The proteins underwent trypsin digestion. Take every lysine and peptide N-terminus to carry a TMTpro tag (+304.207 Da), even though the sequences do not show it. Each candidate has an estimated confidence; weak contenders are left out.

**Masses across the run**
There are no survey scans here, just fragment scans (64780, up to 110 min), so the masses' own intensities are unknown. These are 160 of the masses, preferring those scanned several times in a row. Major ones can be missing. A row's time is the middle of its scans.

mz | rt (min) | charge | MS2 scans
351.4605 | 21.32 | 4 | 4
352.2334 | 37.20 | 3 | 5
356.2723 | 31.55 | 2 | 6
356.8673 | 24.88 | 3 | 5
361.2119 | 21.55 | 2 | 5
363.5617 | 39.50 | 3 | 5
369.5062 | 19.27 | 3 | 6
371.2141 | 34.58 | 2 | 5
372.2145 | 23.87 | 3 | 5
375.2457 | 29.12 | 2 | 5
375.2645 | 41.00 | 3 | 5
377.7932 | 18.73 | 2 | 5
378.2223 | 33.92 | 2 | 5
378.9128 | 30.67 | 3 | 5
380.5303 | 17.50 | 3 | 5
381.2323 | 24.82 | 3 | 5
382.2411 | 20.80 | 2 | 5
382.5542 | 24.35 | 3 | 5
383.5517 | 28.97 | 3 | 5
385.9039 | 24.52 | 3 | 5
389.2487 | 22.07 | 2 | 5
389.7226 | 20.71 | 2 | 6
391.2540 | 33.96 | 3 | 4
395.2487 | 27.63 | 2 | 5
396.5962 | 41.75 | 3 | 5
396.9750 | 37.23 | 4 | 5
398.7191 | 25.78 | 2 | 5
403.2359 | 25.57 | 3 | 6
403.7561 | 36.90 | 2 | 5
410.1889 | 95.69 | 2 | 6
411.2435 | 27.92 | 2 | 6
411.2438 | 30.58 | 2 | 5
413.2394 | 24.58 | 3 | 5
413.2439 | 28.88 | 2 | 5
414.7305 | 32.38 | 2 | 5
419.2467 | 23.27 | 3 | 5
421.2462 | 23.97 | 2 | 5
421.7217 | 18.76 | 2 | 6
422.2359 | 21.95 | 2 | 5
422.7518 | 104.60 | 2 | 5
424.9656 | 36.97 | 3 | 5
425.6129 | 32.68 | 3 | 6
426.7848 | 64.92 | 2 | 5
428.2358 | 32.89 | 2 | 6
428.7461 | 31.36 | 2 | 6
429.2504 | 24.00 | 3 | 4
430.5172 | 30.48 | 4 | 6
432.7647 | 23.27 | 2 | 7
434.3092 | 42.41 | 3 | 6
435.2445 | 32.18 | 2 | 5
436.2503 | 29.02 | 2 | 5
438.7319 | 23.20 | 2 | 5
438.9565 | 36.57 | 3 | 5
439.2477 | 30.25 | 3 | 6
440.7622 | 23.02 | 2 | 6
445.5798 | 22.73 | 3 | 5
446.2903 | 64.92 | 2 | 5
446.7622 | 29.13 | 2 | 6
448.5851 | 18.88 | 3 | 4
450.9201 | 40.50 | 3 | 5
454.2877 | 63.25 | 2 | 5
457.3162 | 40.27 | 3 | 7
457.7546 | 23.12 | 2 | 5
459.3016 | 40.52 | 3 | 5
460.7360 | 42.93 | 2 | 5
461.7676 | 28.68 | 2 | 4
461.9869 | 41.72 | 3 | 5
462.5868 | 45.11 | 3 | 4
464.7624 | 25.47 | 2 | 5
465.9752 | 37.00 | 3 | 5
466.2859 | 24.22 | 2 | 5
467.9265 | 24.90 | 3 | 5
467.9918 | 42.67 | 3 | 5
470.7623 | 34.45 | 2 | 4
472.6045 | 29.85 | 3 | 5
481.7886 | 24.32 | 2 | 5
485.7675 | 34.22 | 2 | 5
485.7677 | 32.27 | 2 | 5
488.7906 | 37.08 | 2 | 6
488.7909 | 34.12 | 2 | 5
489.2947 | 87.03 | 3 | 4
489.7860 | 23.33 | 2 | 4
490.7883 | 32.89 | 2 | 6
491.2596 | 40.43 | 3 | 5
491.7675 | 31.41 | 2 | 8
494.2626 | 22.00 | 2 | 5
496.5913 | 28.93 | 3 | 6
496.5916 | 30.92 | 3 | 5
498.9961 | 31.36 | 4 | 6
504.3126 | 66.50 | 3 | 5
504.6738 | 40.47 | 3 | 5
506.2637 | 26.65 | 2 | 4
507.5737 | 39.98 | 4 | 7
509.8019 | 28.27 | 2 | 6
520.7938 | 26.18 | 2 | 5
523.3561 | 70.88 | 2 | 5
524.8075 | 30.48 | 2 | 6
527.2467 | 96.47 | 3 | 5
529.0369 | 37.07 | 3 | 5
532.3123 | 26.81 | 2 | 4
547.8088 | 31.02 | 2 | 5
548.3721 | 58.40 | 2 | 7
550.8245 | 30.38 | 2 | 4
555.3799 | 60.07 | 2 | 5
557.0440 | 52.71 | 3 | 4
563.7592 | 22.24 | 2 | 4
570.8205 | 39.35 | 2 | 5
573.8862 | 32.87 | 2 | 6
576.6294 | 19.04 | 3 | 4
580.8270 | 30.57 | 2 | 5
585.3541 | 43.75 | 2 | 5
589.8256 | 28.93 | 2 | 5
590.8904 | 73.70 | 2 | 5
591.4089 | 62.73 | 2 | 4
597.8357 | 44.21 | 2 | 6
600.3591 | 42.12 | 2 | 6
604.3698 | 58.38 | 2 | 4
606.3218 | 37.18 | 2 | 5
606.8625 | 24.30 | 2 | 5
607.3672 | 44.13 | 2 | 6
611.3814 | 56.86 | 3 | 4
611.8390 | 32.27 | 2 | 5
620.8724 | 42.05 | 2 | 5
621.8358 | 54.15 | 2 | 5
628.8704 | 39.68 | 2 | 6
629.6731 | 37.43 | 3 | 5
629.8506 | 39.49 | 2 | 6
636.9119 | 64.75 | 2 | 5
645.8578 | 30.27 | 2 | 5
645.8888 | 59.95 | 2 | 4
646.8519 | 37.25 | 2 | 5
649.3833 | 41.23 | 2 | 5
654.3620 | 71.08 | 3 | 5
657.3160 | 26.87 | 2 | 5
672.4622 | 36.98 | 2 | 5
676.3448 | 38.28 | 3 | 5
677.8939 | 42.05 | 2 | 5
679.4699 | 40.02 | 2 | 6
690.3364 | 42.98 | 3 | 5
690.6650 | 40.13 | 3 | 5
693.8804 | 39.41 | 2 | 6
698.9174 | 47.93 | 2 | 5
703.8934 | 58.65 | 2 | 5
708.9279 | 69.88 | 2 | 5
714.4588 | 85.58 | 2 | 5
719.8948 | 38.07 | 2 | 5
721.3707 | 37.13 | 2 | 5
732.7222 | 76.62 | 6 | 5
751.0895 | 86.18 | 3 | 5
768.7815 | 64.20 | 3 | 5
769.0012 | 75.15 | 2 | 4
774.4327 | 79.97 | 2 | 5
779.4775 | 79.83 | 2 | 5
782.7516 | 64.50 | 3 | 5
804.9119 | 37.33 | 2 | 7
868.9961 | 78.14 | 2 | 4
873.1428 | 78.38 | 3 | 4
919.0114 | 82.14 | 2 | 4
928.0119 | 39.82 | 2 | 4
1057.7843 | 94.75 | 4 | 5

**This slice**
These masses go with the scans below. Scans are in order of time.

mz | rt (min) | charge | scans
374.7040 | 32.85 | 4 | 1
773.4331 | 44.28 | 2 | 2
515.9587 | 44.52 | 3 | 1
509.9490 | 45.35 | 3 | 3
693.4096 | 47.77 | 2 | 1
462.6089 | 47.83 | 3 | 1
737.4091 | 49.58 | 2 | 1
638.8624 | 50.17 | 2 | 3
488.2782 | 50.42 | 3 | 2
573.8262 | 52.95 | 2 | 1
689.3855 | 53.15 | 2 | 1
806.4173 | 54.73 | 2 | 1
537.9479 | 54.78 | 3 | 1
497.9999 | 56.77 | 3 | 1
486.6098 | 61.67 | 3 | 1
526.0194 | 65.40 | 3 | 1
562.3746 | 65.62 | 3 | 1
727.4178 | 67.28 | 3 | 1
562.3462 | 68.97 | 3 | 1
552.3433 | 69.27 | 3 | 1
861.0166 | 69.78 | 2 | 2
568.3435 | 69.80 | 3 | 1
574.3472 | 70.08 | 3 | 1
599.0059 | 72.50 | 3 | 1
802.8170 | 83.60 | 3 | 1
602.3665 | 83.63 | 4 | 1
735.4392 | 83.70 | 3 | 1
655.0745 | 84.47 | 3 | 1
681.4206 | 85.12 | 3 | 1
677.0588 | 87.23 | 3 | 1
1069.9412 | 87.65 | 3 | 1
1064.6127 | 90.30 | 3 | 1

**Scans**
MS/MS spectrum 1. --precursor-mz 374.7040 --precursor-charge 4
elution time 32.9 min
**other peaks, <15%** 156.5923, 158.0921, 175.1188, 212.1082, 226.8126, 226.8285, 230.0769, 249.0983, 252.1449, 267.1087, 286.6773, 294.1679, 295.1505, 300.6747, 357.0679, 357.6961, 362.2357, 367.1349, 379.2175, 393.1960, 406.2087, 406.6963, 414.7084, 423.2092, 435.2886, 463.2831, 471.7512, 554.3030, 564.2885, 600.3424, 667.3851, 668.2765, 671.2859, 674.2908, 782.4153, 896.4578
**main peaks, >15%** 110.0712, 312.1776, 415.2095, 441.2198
Assigned peaks: 110.0712 [imm(H)]; 156.5923 [y2++]; 158.0921 [y1-NH3+]; 175.1188 [y1+]; 212.1082 [y3-H2O++]; 230.0769 [internal ND]; 249.0983 [internal EH-H2O]; 267.1087 [internal EH]; 294.1679 [y2-H2O+]; 295.1505 [y2-NH3+]; 300.6747 [b3++]; 312.1776 [y2+]; 357.6961 [b4++]; 362.2357 [b1+]; 367.1349 [internal HND]; 406.2087 [b5-H2O++]; 406.6963 [b5-NH3++]; 415.2095 [b5++]; 423.2092 [y3-H2O+]; 435.2886 [a2+]; 441.2198 [y3+]; 463.2831 [b2+]; 471.7512 [b6++]; 554.3030 [y4+]; 600.3424 [b3+]; 667.3851 [y5+]; 782.4153 [y6+]; 896.4578 [y7+]
Hits:
1. GTHNDLLEHR [99%]

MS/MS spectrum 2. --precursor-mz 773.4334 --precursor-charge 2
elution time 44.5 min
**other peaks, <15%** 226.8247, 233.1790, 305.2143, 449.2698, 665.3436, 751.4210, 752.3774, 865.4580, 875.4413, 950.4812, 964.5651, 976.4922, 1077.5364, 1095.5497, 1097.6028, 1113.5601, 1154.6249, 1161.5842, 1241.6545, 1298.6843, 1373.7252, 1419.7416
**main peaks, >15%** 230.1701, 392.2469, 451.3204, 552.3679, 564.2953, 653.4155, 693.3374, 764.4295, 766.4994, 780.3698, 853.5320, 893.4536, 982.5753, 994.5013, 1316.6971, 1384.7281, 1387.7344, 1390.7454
Assigned peaks: 305.2143 [whole tag]; 392.2469 [b1+]; 449.2698 [b2+]; 451.3204 [y1+]; 552.3679 [y2+]; 564.2953 [b3+]; 653.4155 [y3+]; 665.3436 [a4+]; 693.3374 [b4+]; 752.3774 [a5+]; 764.4295 [precursor-H2O++]; 766.4994 [y4+]; 780.3698 [b5+]; 853.5320 [y5+]; 865.4580 [a6+]; 875.4413 [b6-H2O+]; 893.4536 [b6+]; 964.5651 [y6-H2O+]; 976.4922 [b7-H2O+]; 982.5753 [y6+]; 994.5013 [b7+]; 1077.5364 [b8-H2O+]; 1095.5497 [b8+]; 1097.6028 [y7+]; 1154.6249 [y8+]
Hits:
1. SGDESLTTK [99%]

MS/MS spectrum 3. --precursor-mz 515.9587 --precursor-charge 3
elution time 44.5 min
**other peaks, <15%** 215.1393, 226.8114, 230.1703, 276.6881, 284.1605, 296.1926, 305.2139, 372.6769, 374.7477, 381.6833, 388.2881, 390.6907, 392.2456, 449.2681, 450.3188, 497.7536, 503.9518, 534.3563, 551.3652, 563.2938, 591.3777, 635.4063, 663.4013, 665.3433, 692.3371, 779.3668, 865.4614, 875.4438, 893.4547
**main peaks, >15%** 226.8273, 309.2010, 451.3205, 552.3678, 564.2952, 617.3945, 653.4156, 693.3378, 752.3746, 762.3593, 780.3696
The same neutral mass as scan 2, at another charge and at about the same time. The peaks in common include that scan's b2+, b3+, b4+, b5+, b6+, y1+, y2+ and y3+.
Assigned peaks: 215.1393 [internal LT]; 276.6881 [y2++]; 305.2139 [whole tag]; 374.7477 [y4-H2O++]; 392.2456 [b1+]; 449.2681 [b2+]; 451.3205 [y1+]; 534.3563 [y2-H2O+]; 552.3678 [y2+]; 564.2952 [b3+]; 635.4063 [y3-H2O+]; 653.4156 [y3+]; 665.3433 [a4+]; 693.3378 [b4+]; 752.3746 [a5+]; 762.3593 [b5-H2O+]; 780.3696 [b5+]; 865.4614 [a6+]; 875.4438 [b6-H2O+]; 893.4547 [b6+]
Hits:
1. SGDESLTTK [99%]

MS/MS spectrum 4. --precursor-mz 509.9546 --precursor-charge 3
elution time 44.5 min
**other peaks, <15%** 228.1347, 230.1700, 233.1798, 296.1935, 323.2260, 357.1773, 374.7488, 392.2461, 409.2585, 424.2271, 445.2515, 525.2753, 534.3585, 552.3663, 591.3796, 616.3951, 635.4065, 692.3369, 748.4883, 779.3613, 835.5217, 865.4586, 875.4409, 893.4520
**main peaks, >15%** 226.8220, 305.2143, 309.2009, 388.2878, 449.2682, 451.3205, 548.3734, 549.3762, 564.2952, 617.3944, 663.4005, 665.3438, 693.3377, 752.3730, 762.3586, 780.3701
Compared with scan 2, the neutral mass is about 18.01 Da lighter. Shared peaks include that scan's b1+, b2+, b3+, b4+, b5+, b6+, y1+ and y2+. Moved by the same mass: scan 2's y3+ to 635.4065, y4+ to 748.4883, y5+ to 835.5217.
Assigned peaks: 305.2143 [whole tag]; 309.2009 [y3-H2O++]; 374.7488 [y4++]; 392.2461 [b1+]; 409.2585 [y5-H2O++]; 449.2682 [b2+]; 451.3205 [y1+]; 534.3585 [y2-H2O+]; 552.3663 [y2+]; 564.2952 [b3+]; 617.3944 [y3-H2O+]; 635.4065 [y3+]; 665.3438 [a4+]; 693.3377 [b4+]; 748.4883 [y4+]; 752.3730 [a5+]; 762.3586 [b5-H2O+]; 780.3701 [b5+]; 835.5217 [y5+]; 865.4586 [a6+]; 875.4409 [b6-H2O+]; 893.4520 [b6+]
Hits:
1. SGDESLT(-h2o)TK [85%]
2. something else [15%]

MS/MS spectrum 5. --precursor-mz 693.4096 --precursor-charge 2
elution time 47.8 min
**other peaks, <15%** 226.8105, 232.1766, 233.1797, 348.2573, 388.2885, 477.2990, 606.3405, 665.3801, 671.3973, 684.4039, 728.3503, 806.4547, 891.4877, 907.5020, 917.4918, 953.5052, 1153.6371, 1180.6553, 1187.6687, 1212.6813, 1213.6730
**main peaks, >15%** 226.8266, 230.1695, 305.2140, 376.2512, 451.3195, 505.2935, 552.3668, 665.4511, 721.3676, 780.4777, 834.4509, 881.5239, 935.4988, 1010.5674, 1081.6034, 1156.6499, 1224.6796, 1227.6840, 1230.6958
Assigned peaks: 305.2140 [whole tag]; 348.2573 [a1+]; 376.2512 [b1+]; 451.3195 [y1+]; 477.2990 [a2+]; 505.2935 [b2+]; 552.3668 [y2+]; 606.3405 [b3+]; 665.4511 [y3+]; 684.4039 [precursor-H2O++]; 721.3676 [b4+]; 780.4777 [y4+]; 806.4547 [a5+]; 834.4509 [b5+]; 881.5239 [y5+]; 907.5020 [a6+]; 917.4918 [b6-H2O+]; 935.4988 [b6+]; 1010.5674 [y6+]
Hits:
1. AETDLTK [99%]

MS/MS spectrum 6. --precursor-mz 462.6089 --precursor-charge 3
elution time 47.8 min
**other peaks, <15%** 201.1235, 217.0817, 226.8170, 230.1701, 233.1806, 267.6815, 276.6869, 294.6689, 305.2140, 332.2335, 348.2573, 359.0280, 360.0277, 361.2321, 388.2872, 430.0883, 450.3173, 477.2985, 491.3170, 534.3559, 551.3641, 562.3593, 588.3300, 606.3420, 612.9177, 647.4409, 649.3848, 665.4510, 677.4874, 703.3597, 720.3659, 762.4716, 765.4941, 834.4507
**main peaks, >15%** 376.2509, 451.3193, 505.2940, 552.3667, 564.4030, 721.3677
The same neutral mass as scan 5, at another charge and at about the same time. Shared peaks include that scan's b1+, b2+, b3+, b4+, b5+, y1+, y2+ and y3+.
Assigned peaks: 217.0817 [internal TD]; 267.6815 [y2-H2O++]; 276.6869 [y2++]; 305.2140 [whole tag]; 348.2573 [a1+]; 376.2509 [b1+]; 451.3193 [y1+]; 477.2985 [a2+]; 505.2940 [b2+]; 534.3559 [y2-H2O+]; 552.3667 [y2+]; 588.3300 [b3-H2O+]; 606.3420 [b3+]; 647.4409 [y3-H2O+]; 665.4510 [y3+]; 703.3597 [b4-H2O+]; 721.3677 [b4+]; 762.4716 [y4-H2O+]; 834.4507 [b5+]
Hits:
1. AETDLTK [99%]

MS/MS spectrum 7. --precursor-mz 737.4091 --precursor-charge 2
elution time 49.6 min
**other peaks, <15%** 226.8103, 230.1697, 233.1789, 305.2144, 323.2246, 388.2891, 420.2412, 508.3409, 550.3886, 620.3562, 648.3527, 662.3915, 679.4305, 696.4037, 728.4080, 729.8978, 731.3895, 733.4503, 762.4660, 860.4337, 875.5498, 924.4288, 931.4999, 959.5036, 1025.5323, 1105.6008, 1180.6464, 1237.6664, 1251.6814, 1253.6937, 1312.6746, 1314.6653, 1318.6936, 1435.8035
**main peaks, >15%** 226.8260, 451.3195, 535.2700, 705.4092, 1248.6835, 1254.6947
Assigned peaks: 305.2144 [whole tag]; 420.2412 [b1+]; 451.3195 [y1+]; 535.2700 [b2+]; 550.3886 [y2+]; 620.3562 [a3+]; 648.3527 [b3+]; 679.4305 [y3+]; 705.4092 [precursor-CH4SO++]; 728.4080 [precursor-H2O++]; 731.3895 [b4-CH4SO+]; 762.4660 [y4-CH4SO+]; 860.4337 [b5-CH4SO+]; 875.5498 [y5-CH4SO+]; 924.4288 [b5+]; 959.5036 [b6-CH4SO+]
Hits:
1. DDIM(ox)EVK [99%]

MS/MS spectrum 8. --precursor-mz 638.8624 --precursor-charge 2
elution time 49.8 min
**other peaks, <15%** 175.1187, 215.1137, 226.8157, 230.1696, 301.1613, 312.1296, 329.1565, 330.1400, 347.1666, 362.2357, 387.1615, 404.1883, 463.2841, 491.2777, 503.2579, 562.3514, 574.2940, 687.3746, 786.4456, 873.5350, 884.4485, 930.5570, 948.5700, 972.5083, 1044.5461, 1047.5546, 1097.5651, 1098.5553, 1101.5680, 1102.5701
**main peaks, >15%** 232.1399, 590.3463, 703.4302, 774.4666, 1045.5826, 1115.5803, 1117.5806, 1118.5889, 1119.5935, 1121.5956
Assigned peaks: 175.1187 [y1+]; 215.1137 [y2-NH3+]; 232.1399 [y2+]; 329.1565 [y3-H2O+]; 330.1400 [y3-NH3+]; 347.1666 [y3+]; 362.2357 [b1+]; 387.1615 [y4-NH3+]; 404.1883 [y4+]; 463.2841 [a2+]; 491.2777 [b2+]; 503.2579 [y5+]; 562.3514 [a3+]; 574.2940 [y6+]; 590.3463 [b3+]; 687.3746 [y7+]; 703.4302 [b4+]; 774.4666 [b5+]; 786.4456 [y8+]; 873.5350 [b6+]; 930.5570 [b7+]; 1045.5826 [b8+]
Hits:
1. GEVLAVGN(deam)GR [99%]

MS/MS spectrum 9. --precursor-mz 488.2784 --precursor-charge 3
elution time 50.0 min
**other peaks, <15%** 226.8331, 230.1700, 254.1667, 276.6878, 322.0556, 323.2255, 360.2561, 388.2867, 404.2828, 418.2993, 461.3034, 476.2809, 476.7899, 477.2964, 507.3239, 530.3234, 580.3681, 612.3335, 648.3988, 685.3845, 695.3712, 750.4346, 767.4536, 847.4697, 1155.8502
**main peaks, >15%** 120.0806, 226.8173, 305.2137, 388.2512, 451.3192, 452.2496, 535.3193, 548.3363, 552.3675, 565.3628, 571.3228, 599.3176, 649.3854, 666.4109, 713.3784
Assigned peaks: 120.0806 [imm(F)]; 276.6878 [y2++]; 305.2137 [whole tag]; 451.3192 [y1+]; 452.2496 [b1+]; 535.3193 [b2-CH4SO+]; 552.3675 [y2+]; 571.3228 [a2+]; 599.3176 [b2+]; 648.3988 [y3-H2O+]; 649.3854 [y3-NH3+]; 666.4109 [y3+]; 750.4346 [y4-NH3+]; 767.4536 [y4+]
Hits:
1. M(ox)FPTNTK [99%]

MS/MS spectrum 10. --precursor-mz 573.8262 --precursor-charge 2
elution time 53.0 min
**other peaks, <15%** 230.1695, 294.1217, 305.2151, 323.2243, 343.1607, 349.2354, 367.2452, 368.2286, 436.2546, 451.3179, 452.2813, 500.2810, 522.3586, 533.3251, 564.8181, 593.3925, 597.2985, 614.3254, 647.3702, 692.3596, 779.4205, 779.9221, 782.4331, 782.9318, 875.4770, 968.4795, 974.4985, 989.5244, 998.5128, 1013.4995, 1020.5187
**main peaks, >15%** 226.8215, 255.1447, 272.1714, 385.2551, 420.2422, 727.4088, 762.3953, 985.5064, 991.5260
Assigned peaks: 255.1447 [y2-NH3+]; 272.1714 [y2+]; 305.2151 [whole tag]; 343.1607 [internal LND]; 367.2452 [y3-H2O+]; 368.2286 [y3-NH3+]; 385.2551 [y3+]; 420.2422 [b1+]; 500.2810 [y4+]; 533.3251 [b2+]; 564.8181 [precursor-H2O++]; 597.2985 [y5-NH3+]; 614.3254 [y5+]; 647.3702 [b3+]; 727.4088 [y6+]; 762.3953 [b4+]; 875.4770 [b5+]
Hits:
1. DLNDLPR [99%]

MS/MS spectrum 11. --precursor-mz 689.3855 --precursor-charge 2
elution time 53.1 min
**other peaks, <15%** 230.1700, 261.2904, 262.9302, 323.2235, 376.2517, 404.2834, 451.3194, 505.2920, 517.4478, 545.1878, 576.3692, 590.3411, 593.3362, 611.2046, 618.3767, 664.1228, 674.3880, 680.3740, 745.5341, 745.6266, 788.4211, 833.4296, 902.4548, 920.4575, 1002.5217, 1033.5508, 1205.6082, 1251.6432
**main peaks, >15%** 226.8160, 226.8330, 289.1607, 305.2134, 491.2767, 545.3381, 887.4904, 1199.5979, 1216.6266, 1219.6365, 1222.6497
Assigned peaks: 305.2134 [whole tag]; 376.2517 [b1+]; 491.2767 [b2+]; 545.3381 [y5+]; 590.3411 [b3+]; 674.3880 [y6+]; 680.3740 [precursor-H2O++]; 788.4211 [y7+]; 833.4296 [b5+]; 887.4904 [y8+]; 902.4548 [b6-H2O+]; 920.4575 [b6+]; 1002.5217 [y9+]; 1033.5508 [b7+]
Hits:
1. ADVNESLIGR [99%]

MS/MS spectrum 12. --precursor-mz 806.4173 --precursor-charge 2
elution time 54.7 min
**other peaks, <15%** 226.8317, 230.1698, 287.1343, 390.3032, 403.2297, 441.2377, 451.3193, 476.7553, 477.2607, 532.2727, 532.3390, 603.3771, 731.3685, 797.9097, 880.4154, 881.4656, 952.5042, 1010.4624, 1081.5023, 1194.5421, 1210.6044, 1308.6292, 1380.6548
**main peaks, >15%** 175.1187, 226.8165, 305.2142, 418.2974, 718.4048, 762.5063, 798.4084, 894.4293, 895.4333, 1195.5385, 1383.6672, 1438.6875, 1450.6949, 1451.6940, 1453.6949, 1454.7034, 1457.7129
Assigned peaks: 175.1187 [y1+]; 287.1343 [y2-NH3+]; 305.2142 [whole tag]; 390.3032 [a1+]; 403.2297 [y3+]; 418.2974 [b1+]; 532.2727 [y4+]; 532.3390 [b2+]; 603.3771 [b3+]; 718.4048 [b4+]; 731.3685 [y6+]; 797.9097 [precursor-NH3++]; 881.4656 [b5+]; 894.4293 [y7+]; 952.5042 [b6+]; 1194.5421 [y10+]
Hits:
1. LNADYAQEVER [99%]

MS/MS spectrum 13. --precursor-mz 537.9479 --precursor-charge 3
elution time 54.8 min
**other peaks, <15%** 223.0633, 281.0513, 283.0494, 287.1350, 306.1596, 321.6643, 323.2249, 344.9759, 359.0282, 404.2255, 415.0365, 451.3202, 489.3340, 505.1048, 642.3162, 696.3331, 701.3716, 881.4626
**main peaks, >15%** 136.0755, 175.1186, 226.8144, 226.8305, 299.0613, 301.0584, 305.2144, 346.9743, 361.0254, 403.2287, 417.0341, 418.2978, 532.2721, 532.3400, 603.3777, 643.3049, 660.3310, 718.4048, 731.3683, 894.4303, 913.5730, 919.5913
The same neutral mass as scan 12, at another charge and at about the same time. Recurring here: scan 12's b3+, b4+, b5+, y1+, y3+, y4+, y6+ and y7+.
Assigned peaks: 136.0755 [imm(Y)]; 175.1186 [y1+]; 287.1350 [y2-NH3+]; 305.2144 [whole tag]; 321.6643 [y5-H2O++]; 403.2287 [y3+]; 418.2978 [b1+]; 532.2721 [y4+]; 532.3400 [b2+]; 603.3777 [b3+]; 642.3162 [y5-H2O+]; 643.3049 [y5-NH3+]; 660.3310 [y5+]; 701.3716 [b4-NH3+]; 718.4048 [b4+]; 731.3683 [y6+]; 881.4626 [b5+]; 894.4303 [y7+]
Hits:
1. LNADYAQEVER [99%]

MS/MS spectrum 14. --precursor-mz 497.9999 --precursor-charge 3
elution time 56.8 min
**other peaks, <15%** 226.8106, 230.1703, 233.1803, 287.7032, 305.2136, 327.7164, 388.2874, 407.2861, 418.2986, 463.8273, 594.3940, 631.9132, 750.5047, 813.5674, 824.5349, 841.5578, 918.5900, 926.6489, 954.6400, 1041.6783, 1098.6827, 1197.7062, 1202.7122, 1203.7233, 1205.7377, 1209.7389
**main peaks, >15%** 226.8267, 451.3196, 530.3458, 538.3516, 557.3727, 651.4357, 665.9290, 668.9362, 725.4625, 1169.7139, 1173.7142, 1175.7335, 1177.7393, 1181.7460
Assigned peaks: 287.7032 [b2++]; 305.2136 [whole tag]; 327.7164 [b3-NH3++]; 418.2986 [b1+]; 451.3196 [y1+]; 538.3516 [y2+]; 557.3727 [b2-NH3+]; 651.4357 [y3+]; 725.4625 [b4-NH3+]; 750.5047 [y4+]; 813.5674 [a5+]; 824.5349 [b5-NH3+]; 841.5578 [b5+]; 918.5900 [y6+]; 926.6489 [a6+]; 954.6400 [b6+]; 1041.6783 [b7+]
Hits:
1. LRPAVLSK [99%]

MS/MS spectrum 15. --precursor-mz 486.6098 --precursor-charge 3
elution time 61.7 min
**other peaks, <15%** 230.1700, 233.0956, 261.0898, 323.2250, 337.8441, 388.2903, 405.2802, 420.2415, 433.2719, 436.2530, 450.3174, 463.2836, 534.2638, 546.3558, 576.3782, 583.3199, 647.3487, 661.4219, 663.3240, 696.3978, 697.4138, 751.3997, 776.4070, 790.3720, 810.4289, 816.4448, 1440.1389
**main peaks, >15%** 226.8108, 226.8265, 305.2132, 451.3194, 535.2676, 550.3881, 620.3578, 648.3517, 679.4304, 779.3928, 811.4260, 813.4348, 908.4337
Compared with scan 7, the neutral mass is about 16.00 Da lighter. The peaks in common include scan 7's b1+, b2+, b3+, y1+, y2+ and y3+. Shifted by that mass: scan 7's b5+ to 908.4337.
Assigned peaks: 233.0956 [internal ME-CO]; 261.0898 [internal ME]; 305.2132 [whole tag]; 420.2415 [b1+]; 451.3194 [y1+]; 535.2676 [b2+]; 550.3881 [y2+]; 620.3578 [a3+]; 648.3517 [b3+]; 661.4219 [y3-H2O+]; 679.4304 [y3+]; 751.3997 [a4+]; 779.3928 [b4+]; 908.4337 [b5+]
Hits:
1. DDIMEVK [99%]

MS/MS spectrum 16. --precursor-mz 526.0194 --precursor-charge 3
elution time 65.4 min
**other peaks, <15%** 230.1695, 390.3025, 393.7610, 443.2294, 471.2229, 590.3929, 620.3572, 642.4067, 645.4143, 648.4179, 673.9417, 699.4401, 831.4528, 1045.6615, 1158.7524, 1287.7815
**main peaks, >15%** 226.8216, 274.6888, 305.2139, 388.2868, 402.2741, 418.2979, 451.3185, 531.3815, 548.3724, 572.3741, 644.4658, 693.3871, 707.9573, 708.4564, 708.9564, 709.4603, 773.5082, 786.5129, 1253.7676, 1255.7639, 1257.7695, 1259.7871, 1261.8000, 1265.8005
Assigned peaks: 305.2139 [whole tag]; 390.3025 [a1+]; 393.7610 [y4-NH3++]; 402.2741 [y4++]; 418.2979 [b1+]; 451.3185 [y1+]; 531.3815 [b2+]; 590.3929 [y2-NH3+]; 644.4658 [b3+]; 773.5082 [b4+]; 786.5129 [y4-NH3+]; 1045.6615 [y6+]; 1158.7524 [y7+]
Hits:
1. LIIEPVRK [98%]

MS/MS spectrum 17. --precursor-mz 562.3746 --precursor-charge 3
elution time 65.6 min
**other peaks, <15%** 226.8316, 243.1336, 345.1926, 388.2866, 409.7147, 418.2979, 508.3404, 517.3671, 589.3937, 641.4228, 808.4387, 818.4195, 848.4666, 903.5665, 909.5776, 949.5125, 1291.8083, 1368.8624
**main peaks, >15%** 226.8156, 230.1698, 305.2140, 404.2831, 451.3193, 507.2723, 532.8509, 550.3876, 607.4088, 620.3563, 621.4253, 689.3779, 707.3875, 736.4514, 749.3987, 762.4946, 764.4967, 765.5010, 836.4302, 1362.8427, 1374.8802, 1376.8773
Assigned peaks: 305.2140 [whole tag]; 404.2831 [b1+]; 451.3193 [y1+]; 508.3404 [y2+]; 517.3671 [b2+]; 532.8509 [b4++]; 589.3937 [b5++]; 621.4253 [y3+]; 641.4228 [y6++]; 736.4514 [y4+]
Hits:
1. VLKDLGK [99%]
Apparently also in the isolation window: SDLSELEGVK (3+), giving 507.2723 [b2+]; 550.3876 [y2+]; 607.4088 [y3+]; 620.3563 [b3+]; 707.3875 [b4+]; 836.4302 [b5+]; 949.5125 [b6+]

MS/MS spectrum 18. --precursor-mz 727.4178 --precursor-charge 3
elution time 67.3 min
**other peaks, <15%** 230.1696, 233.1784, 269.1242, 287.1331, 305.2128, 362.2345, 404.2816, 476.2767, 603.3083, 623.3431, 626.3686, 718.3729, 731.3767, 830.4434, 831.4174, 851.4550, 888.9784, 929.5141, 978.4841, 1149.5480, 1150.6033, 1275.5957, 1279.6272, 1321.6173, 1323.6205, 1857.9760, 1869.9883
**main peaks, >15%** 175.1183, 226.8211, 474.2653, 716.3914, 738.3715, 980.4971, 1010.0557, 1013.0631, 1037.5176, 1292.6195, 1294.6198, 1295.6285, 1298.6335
Assigned peaks: 175.1183 [y1+]; 305.2128 [whole tag]; 404.2816 [b1+]; 626.3686 [b5++]; 731.3767 [y8+]; 830.4434 [y9+]; 888.9784 [y14++]; 929.5141 [y10+]
Hits:
1. VNKWDVVGAVGNTGR [90%]
Apparently also in the isolation window: GNFDLEGLER (2+), giving 474.2653 [y4+]; 476.2767 [b2+]; 603.3083 [y5+]; 623.3431 [b3+]; 716.3914 [y6+]; 738.3715 [b4+]; 831.4174 [y7+]; 851.4550 [b5+]; 978.4841 [y8+]; 980.4971 [b6+]; 1037.5176 [b7+]; 1150.6033 [b8+]

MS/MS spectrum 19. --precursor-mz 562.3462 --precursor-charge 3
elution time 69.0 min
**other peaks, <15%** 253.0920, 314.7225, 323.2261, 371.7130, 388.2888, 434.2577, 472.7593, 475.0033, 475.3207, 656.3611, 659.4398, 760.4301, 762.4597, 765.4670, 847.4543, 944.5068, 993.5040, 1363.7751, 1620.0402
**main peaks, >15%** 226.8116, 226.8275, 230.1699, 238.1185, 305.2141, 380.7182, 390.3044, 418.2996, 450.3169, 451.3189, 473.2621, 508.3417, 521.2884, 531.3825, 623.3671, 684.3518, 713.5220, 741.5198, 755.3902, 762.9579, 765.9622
Assigned peaks: 253.0920 [internal HN(deam)]; 305.2141 [whole tag]; 380.7182 [y4++]; 390.3044 [a1+]; 418.2996 [b1+]; 451.3189 [y1+]; 472.7593 [y6++]; 508.3417 [y2+]; 531.3825 [b2+]; 623.3671 [y3+]; 713.5220 [a4+]; 741.5198 [b4+]; 760.4301 [y4+]; 847.4543 [y5+]; 944.5068 [y6+]
Hits:
1. LLPLPSHN(deam)GK [99%]

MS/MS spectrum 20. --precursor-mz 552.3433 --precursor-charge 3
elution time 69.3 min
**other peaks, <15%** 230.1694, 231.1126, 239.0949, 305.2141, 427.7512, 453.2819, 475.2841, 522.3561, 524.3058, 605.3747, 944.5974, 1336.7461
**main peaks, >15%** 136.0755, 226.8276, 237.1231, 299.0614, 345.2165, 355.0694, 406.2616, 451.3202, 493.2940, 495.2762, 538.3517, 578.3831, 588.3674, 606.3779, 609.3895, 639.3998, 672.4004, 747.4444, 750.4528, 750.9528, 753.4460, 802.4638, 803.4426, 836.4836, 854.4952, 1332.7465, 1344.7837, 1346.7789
Assigned peaks: 305.2141 [whole tag]; 345.2165 [b3++]; 451.3202 [y1+]; 475.2841 [y6-NH3++]; 522.3561 [y2+]; 609.3895 [y3+]; 672.4004 [b3-NH3+]; 802.4638 [b4-H2O+]; 803.4426 [b4-NH3+]
Hits:
1. IRDMILSAK [70%]
2. IRDMIISAK [20%]
The I/L forms fit the peaks equally well.
Apparently also in the isolation window: TSIFTYTSK (3+), giving 493.2940 [b2+]; 538.3517 [y2+]; 606.3779 [b3+]; 639.3998 [y3+]; 753.4460 [b4+]; 854.4952 [b5+]

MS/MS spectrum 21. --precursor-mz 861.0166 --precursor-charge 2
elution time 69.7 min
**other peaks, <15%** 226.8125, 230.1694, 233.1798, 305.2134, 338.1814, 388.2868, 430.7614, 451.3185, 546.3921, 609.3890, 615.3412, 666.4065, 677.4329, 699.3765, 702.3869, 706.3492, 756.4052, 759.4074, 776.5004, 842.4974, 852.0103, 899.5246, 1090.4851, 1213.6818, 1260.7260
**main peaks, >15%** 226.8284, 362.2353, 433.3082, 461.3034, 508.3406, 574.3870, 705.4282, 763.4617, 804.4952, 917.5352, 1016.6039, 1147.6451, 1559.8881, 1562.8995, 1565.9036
Assigned peaks: 305.2134 [whole tag]; 362.2353 [b1+]; 430.7614 [y6++]; 433.3082 [a2+]; 451.3185 [y1+]; 461.3034 [b2+]; 508.3406 [y2+]; 546.3921 [a3+]; 574.3870 [b3+]; 609.3890 [y3+]; 666.4065 [y4+]; 677.4329 [a4+]; 705.4282 [b4+]; 763.4617 [y5+]; 776.5004 [a5+]; 804.4952 [b5+]; 842.4974 [y6-H2O+]; 852.0103 [precursor-H2O++]; 899.5246 [y7-H2O+]; 917.5352 [y7+]; 1016.6039 [y8+]; 1147.6451 [y9+]; 1213.6818 [b10+]; 1260.7260 [y10+]
Hits:
1. GVLMVGPPGTGK [99%]

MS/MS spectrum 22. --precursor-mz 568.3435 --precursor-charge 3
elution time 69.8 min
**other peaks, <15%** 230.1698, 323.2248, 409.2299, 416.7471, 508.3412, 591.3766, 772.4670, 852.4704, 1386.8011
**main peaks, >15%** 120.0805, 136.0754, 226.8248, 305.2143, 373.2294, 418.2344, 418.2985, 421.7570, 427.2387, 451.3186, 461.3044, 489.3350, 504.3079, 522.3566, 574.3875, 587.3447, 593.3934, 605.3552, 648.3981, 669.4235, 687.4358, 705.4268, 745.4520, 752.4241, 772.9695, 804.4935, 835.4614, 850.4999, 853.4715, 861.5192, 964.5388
Against scan 21, this peptide measures about 18.01 Da lighter. The peaks in common include that scan's b2+, b3+, b4+, b5+, y1+ and y2+. Shifted by that mass, divided by the ion's charge: scan 21's y3+ to 591.3766, y4+ to 648.3981, y5+ to 745.4520, y6++ to 421.7570.
Assigned peaks: 305.2143 [whole tag]; 373.2294 [y5++]; 421.7570 [y6++]; 451.3186 [y1+]; 461.3044 [b2+]; 508.3412 [y2+]; 574.3875 [b3+]; 591.3766 [y3+]; 648.3981 [y4+]; 705.4268 [b4+]; 745.4520 [y5+]; 804.4935 [b5+]; 861.5192 [b6+]
Hits:
1. GVLMVGPPGT(-h2o)GK [90%]

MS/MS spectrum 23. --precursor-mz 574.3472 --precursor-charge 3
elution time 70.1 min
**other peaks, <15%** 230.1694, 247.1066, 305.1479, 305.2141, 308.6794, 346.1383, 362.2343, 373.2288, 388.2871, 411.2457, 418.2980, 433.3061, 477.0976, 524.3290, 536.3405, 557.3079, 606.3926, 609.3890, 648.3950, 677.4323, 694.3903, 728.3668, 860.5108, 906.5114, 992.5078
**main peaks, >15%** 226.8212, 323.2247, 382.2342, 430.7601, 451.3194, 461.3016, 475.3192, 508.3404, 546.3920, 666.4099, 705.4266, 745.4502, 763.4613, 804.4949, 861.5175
The same neutral mass as scan 21, in a different charge state and at about the same time. Shared peaks include scan 21's b4+, b5+, y1+, y2+, y3+, y4+, y5+ and y6++.
Assigned peaks: 305.2141 [whole tag]; 362.2343 [b1+]; 373.2288 [y5-H2O++]; 382.2342 [y5++]; 430.7601 [y6++]; 433.3061 [a2+]; 451.3194 [y1+]; 461.3016 [b2+]; 508.3404 [y2+]; 546.3920 [a3+]; 609.3890 [y3+]; 648.3950 [y4-H2O+]; 666.4099 [y4+]; 677.4323 [a4+]; 705.4266 [b4+]; 745.4502 [y5-H2O+]; 763.4613 [y5+]; 804.4949 [b5+]; 860.5108 [y6+]; 861.5175 [b6+]
Hits:
1. GVLMVGPPGTGK [99%]

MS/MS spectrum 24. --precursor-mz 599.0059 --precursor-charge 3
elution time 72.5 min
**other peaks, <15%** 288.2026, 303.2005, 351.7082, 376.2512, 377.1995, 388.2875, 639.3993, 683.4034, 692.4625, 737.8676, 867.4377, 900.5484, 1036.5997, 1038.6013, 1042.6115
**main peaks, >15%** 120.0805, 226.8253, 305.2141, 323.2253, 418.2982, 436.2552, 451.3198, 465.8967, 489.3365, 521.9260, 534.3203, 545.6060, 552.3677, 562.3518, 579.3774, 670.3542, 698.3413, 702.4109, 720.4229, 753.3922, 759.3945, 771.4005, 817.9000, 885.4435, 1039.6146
Assigned peaks: 120.0805 [imm(F)]; 305.2141 [whole tag]; 436.2552 [b1+]; 451.3198 [y1+]; 562.3518 [y2-NH3+]; 579.3774 [y2+]; 670.3542 [b3+]; 692.4625 [y3+]; 753.3922 [b4-H2O+]; 771.4005 [b4+]; 867.4377 [b5-H2O+]; 885.4435 [b5+]
Hits:
1. MYATNFALQK [99%]

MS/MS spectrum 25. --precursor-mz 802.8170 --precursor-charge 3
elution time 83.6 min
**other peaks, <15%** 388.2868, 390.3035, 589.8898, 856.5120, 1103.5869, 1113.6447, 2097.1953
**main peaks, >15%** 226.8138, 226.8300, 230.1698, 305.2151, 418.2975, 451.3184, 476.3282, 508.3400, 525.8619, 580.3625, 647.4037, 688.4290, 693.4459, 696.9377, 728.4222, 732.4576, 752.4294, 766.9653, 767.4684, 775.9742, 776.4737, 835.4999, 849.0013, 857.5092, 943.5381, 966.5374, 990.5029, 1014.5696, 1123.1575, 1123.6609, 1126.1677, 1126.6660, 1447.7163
Assigned peaks: 305.2151 [whole tag]; 390.3035 [a1+]; 418.2975 [b1+]; 451.3184 [y1+]; 476.3282 [b3++]; 525.8619 [b4++]; 580.3625 [y2+]; 589.8898 [b5++]; 647.4037 [b6++]; 688.4290 [b7-NH3++]; 693.4459 [y3+]; 696.9377 [b7++]; 732.4576 [b8++]; 766.9653 [b9-H2O++]; 767.4684 [b9-H2O++ iso1]; 775.9742 [b9++]; 776.4737 [b9++ iso1]; 856.5120 [y4+]; 857.5092 [b10++]; 943.5381 [y5+]; 1014.5696 [y6+]; 1113.6447 [y7+]
Hits:
1. LKTVQDVASYLEK [99%]

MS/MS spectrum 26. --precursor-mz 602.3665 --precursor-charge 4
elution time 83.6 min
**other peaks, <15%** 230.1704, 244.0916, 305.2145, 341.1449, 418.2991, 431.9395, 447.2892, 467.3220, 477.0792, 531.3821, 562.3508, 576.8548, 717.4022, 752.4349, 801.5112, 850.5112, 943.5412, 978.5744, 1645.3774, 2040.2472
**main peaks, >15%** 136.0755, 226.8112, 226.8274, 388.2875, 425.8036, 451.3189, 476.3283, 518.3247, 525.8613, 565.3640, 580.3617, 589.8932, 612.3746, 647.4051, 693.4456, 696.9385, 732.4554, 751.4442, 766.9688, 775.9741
The same neutral mass as scan 25, at another charge and at about the same time. The peaks in common include scan 25's b6++, b7++, b8++, b9++, y1+, y2+, y3+ and y5+.
Assigned peaks: 136.0755 [imm(Y)]; 244.0916 [internal QD]; 305.2145 [whole tag]; 418.2991 [b1+]; 425.8036 [b2++]; 451.3189 [y1+]; 467.3220 [b3-H2O++]; 476.3283 [b3++]; 525.8613 [b4++]; 562.3508 [y2-H2O+]; 580.3617 [y2+]; 589.8932 [b5++]; 647.4051 [b6++]; 693.4456 [y3+]; 696.9385 [b7++]; 732.4554 [b8++]; 766.9688 [b9-H2O++]; 775.9741 [b9++]; 943.5412 [y5+]; 978.5744 [b12++]
Hits:
1. LKTVQDVASYLEK [99%]

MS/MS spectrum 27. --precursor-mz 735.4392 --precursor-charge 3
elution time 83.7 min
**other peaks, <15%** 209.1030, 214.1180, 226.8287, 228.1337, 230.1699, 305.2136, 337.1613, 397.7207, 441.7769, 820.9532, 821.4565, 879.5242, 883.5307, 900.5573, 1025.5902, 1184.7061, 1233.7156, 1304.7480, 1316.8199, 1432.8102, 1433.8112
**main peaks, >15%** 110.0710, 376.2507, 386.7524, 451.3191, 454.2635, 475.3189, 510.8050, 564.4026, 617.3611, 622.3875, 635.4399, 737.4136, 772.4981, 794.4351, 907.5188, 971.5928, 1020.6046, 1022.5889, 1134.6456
Assigned peaks: 110.0710 [imm(H)]; 209.1030 [internal HA]; 214.1180 [internal NV]; 228.1337 [internal IN]; 305.2136 [whole tag]; 337.1613 [internal AQH]; 376.2507 [b1+]; 386.7524 [y4++]; 451.3191 [y1+]; 475.3189 [b2+]; 564.4026 [y2+]; 622.3875 [b3+]; 635.4399 [y3+]; 737.4136 [b4+]; 772.4981 [y4+]; 794.4351 [b5+]; 820.9532 [b13++]; 821.4565 [b13++ iso1]; 879.5242 [a6+]; 883.5307 [y5-NH3+]; 900.5573 [y5+]; 907.5188 [b6+]; 971.5928 [y6+]; 1020.6046 [b7+]; 1134.6456 [b8+]; 1184.7061 [y8+]; 1233.7156 [b9+]; 1304.7480 [b10+]; 1432.8102 [b11+]; 1433.8112 [b11+ iso1]
Hits:
1. AVFN(deam)GLINVAQHAIK [99%]

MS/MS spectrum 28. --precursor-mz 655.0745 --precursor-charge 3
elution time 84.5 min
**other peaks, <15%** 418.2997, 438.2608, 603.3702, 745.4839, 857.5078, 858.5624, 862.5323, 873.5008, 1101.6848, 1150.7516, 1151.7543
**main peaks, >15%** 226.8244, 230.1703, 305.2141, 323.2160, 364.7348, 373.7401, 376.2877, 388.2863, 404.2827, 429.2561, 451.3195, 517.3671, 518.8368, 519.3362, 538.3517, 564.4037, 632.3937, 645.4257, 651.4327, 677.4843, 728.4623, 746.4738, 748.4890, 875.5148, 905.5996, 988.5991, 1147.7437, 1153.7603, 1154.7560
Assigned peaks: 305.2141 [whole tag]; 376.2877 [a1+]; 404.2827 [b1+]; 451.3195 [y1+]; 517.3671 [b2+]; 538.3517 [y2+]; 645.4257 [b3+]; 651.4327 [y3+]; 728.4623 [b4-H2O+]; 746.4738 [b4+]; 748.4890 [y4+]; 857.5078 [b5-H2O+]; 862.5323 [y5+]; 875.5148 [b5+]; 988.5991 [b6+]; 1101.6848 [b7+]
Hits:
1. VIQTELLNPLSK [99%]

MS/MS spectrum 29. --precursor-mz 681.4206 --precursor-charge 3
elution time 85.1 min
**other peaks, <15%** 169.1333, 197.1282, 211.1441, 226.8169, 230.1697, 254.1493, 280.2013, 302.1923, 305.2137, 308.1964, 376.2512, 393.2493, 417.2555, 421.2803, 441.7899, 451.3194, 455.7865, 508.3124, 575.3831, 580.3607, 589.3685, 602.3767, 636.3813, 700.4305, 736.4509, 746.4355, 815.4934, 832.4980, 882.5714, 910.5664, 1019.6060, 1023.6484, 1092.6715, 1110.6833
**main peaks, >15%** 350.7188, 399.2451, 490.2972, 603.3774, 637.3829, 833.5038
Assigned peaks: 169.1333 [internal VP-CO]; 197.1282 [internal VP]; 211.1441 [internal LP]; 254.1493 [internal PVG]; 305.2137 [whole tag]; 308.1964 [internal LPP]; 376.2512 [b1+]; 417.2555 [y5++]; 421.2803 [internal LPPL]; 451.3194 [y1+]; 490.2972 [b2+]; 508.3124 [internal PPLLS]; 575.3831 [a3+]; 580.3607 [y2+]; 603.3774 [b3+]; 637.3829 [y3+]; 700.4305 [b4+]; 736.4509 [y4+]; 815.4934 [y5-H2O+]; 833.5038 [y5+]; 882.5714 [a6+]; 910.5664 [b6+]; 1019.6060 [y7+]; 1023.6484 [b7+]; 1092.6715 [b8-H2O+]; 1110.6833 [b8+]
Hits:
1. ANLPPLLSVPVGEK [99%]

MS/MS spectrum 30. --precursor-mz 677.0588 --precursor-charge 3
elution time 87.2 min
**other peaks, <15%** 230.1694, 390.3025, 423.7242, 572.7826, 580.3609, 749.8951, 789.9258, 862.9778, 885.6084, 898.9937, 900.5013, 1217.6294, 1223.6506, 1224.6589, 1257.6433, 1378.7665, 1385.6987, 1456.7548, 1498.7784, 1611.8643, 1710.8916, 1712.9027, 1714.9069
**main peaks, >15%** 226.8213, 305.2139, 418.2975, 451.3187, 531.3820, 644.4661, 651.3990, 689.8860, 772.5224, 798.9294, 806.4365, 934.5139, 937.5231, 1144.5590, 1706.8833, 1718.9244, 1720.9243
Assigned peaks: 305.2139 [whole tag]; 390.3025 [a1+]; 418.2975 [b1+]; 451.3187 [y1+]; 531.3820 [b2+]; 572.7826 [y8++]; 580.3609 [y2+]; 644.4661 [b3+]; 651.3990 [y3+]; 749.8951 [y11++]; 772.5224 [b4+]; 806.4365 [y12++]; 885.6084 [b5+]; 1144.5590 [y8+]; 1257.6433 [y9+]; 1378.7665 [b10+]; 1385.6987 [y10+]; 1498.7784 [y11+]; 1611.8643 [y12+]
Hits:
1. ILIQLPGMADAEK, carrying a sodium ion in place of a proton (+21.982 Da) at an undetermined site [90%]

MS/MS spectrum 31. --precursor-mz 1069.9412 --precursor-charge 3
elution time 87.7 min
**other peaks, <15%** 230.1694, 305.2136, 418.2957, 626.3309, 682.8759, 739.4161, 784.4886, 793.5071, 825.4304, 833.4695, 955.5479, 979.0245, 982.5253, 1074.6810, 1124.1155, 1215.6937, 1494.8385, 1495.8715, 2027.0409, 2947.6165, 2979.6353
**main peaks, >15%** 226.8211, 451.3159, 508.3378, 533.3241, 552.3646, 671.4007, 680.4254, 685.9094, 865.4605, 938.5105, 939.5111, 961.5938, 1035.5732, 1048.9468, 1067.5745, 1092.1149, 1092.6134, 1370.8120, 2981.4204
Assigned peaks: 305.2136 [whole tag]; 418.2957 [b1+]; 451.3159 [y1+]; 533.3241 [b2+]; 552.3646 [y2+]; 680.4254 [y3+]; 685.9094 [b6++]; 793.5071 [y4+]; 825.4304 [b4+]; 865.4605 [b9++]; 938.5105 [b5+]; 939.5111 [b5+ iso1]; 961.5938 [y6+]; 982.5253 [b11++]; 1067.5745 [b13++]; 1074.6810 [y7+]; 1124.1155 [b14++]; 1370.8120 [b6+]
Hits:
1. LDYELKPM(ox)DFSGIIPALQTK [99%]

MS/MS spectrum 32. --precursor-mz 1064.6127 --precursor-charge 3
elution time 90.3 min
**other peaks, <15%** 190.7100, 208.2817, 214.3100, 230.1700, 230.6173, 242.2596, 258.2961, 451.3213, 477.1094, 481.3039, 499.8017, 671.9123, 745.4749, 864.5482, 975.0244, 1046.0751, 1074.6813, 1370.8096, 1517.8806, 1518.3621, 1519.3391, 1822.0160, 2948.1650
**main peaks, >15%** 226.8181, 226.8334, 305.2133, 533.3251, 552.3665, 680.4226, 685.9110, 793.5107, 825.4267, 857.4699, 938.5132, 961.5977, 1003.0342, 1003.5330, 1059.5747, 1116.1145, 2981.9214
Relative to scan 31, the neutral mass is about 15.99 Da lighter. The peaks in common include that scan's b6+, b6++, y1+, y2+, y3+, y4+, y6+ and y7+. Shifted by that mass, divided by the ion's charge: scan 31's b9++ to 857.4699, b13++ to 1059.5747, b14++ to 1116.1145.
Assigned peaks: 305.2133 [whole tag]; 451.3213 [y1+]; 481.3039 [y6++]; 533.3251 [b2+]; 552.3665 [y2+]; 680.4226 [y3+]; 685.9110 [b6++]; 793.5107 [y4+]; 825.4267 [b4+]; 857.4699 [b9++]; 864.5482 [y5+]; 938.5132 [b5+]; 961.5977 [y6+]; 1003.0342 [b12++]; 1003.5330 [b12++ iso1]; 1059.5747 [b13++]; 1074.6813 [y7+]; 1116.1145 [b14++]; 1370.8096 [b6+]; 1822.0160 [y14+]
Hits:
1. LDYELKPMDFSGIIPALQTK [99%]

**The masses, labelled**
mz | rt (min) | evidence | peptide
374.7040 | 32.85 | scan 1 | GTHNDLLEHR
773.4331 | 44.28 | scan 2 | SGDESLTTK
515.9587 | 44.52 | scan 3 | SGDESLTTK
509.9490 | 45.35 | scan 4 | SGDESLT(-h2o)TK
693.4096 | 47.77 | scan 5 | AETDLTK
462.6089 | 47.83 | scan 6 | AETDLTK
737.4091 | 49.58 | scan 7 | DDIM(ox)EVK
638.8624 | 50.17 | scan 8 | GEVLAVGN(deam)GR
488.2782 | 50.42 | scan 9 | M(ox)FPTNTK
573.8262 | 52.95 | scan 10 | DLNDLPR
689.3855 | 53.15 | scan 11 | ADVNESLIGR
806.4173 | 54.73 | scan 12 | LNADYAQEVER
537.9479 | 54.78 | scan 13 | LNADYAQEVER
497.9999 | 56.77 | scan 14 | LRPAVLSK
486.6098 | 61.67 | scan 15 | DDIMEVK
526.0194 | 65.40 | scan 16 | LIIEPVRK
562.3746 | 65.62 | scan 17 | VLKDLGK
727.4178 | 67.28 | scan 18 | VNKWDVVGAVGNTGR
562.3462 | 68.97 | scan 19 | LLPLPSHN(deam)GK
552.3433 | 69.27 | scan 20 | IRDMILSAK (I or L uncertain)
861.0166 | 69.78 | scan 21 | GVLMVGPPGTGK
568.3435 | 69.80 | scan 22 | GVLMVGPPGT(-h2o)GK
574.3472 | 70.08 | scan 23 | GVLMVGPPGTGK
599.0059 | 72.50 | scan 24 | MYATNFALQK
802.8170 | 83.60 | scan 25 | LKTVQDVASYLEK
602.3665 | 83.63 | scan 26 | LKTVQDVASYLEK
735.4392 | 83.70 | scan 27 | AVFN(deam)GLINVAQHAIK
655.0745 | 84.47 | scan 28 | VIQTELLNPLSK
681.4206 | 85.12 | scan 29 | ANLPPLLSVPVGEK
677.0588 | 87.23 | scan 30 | ILIQLPGMADAEK with a sodium ion in place of a proton (+21.982 Da) (unlocalised)
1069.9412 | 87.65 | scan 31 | LDYELKPM(ox)DFSGIIPALQTK
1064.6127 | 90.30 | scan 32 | LDYELKPMDFSGIIPALQTK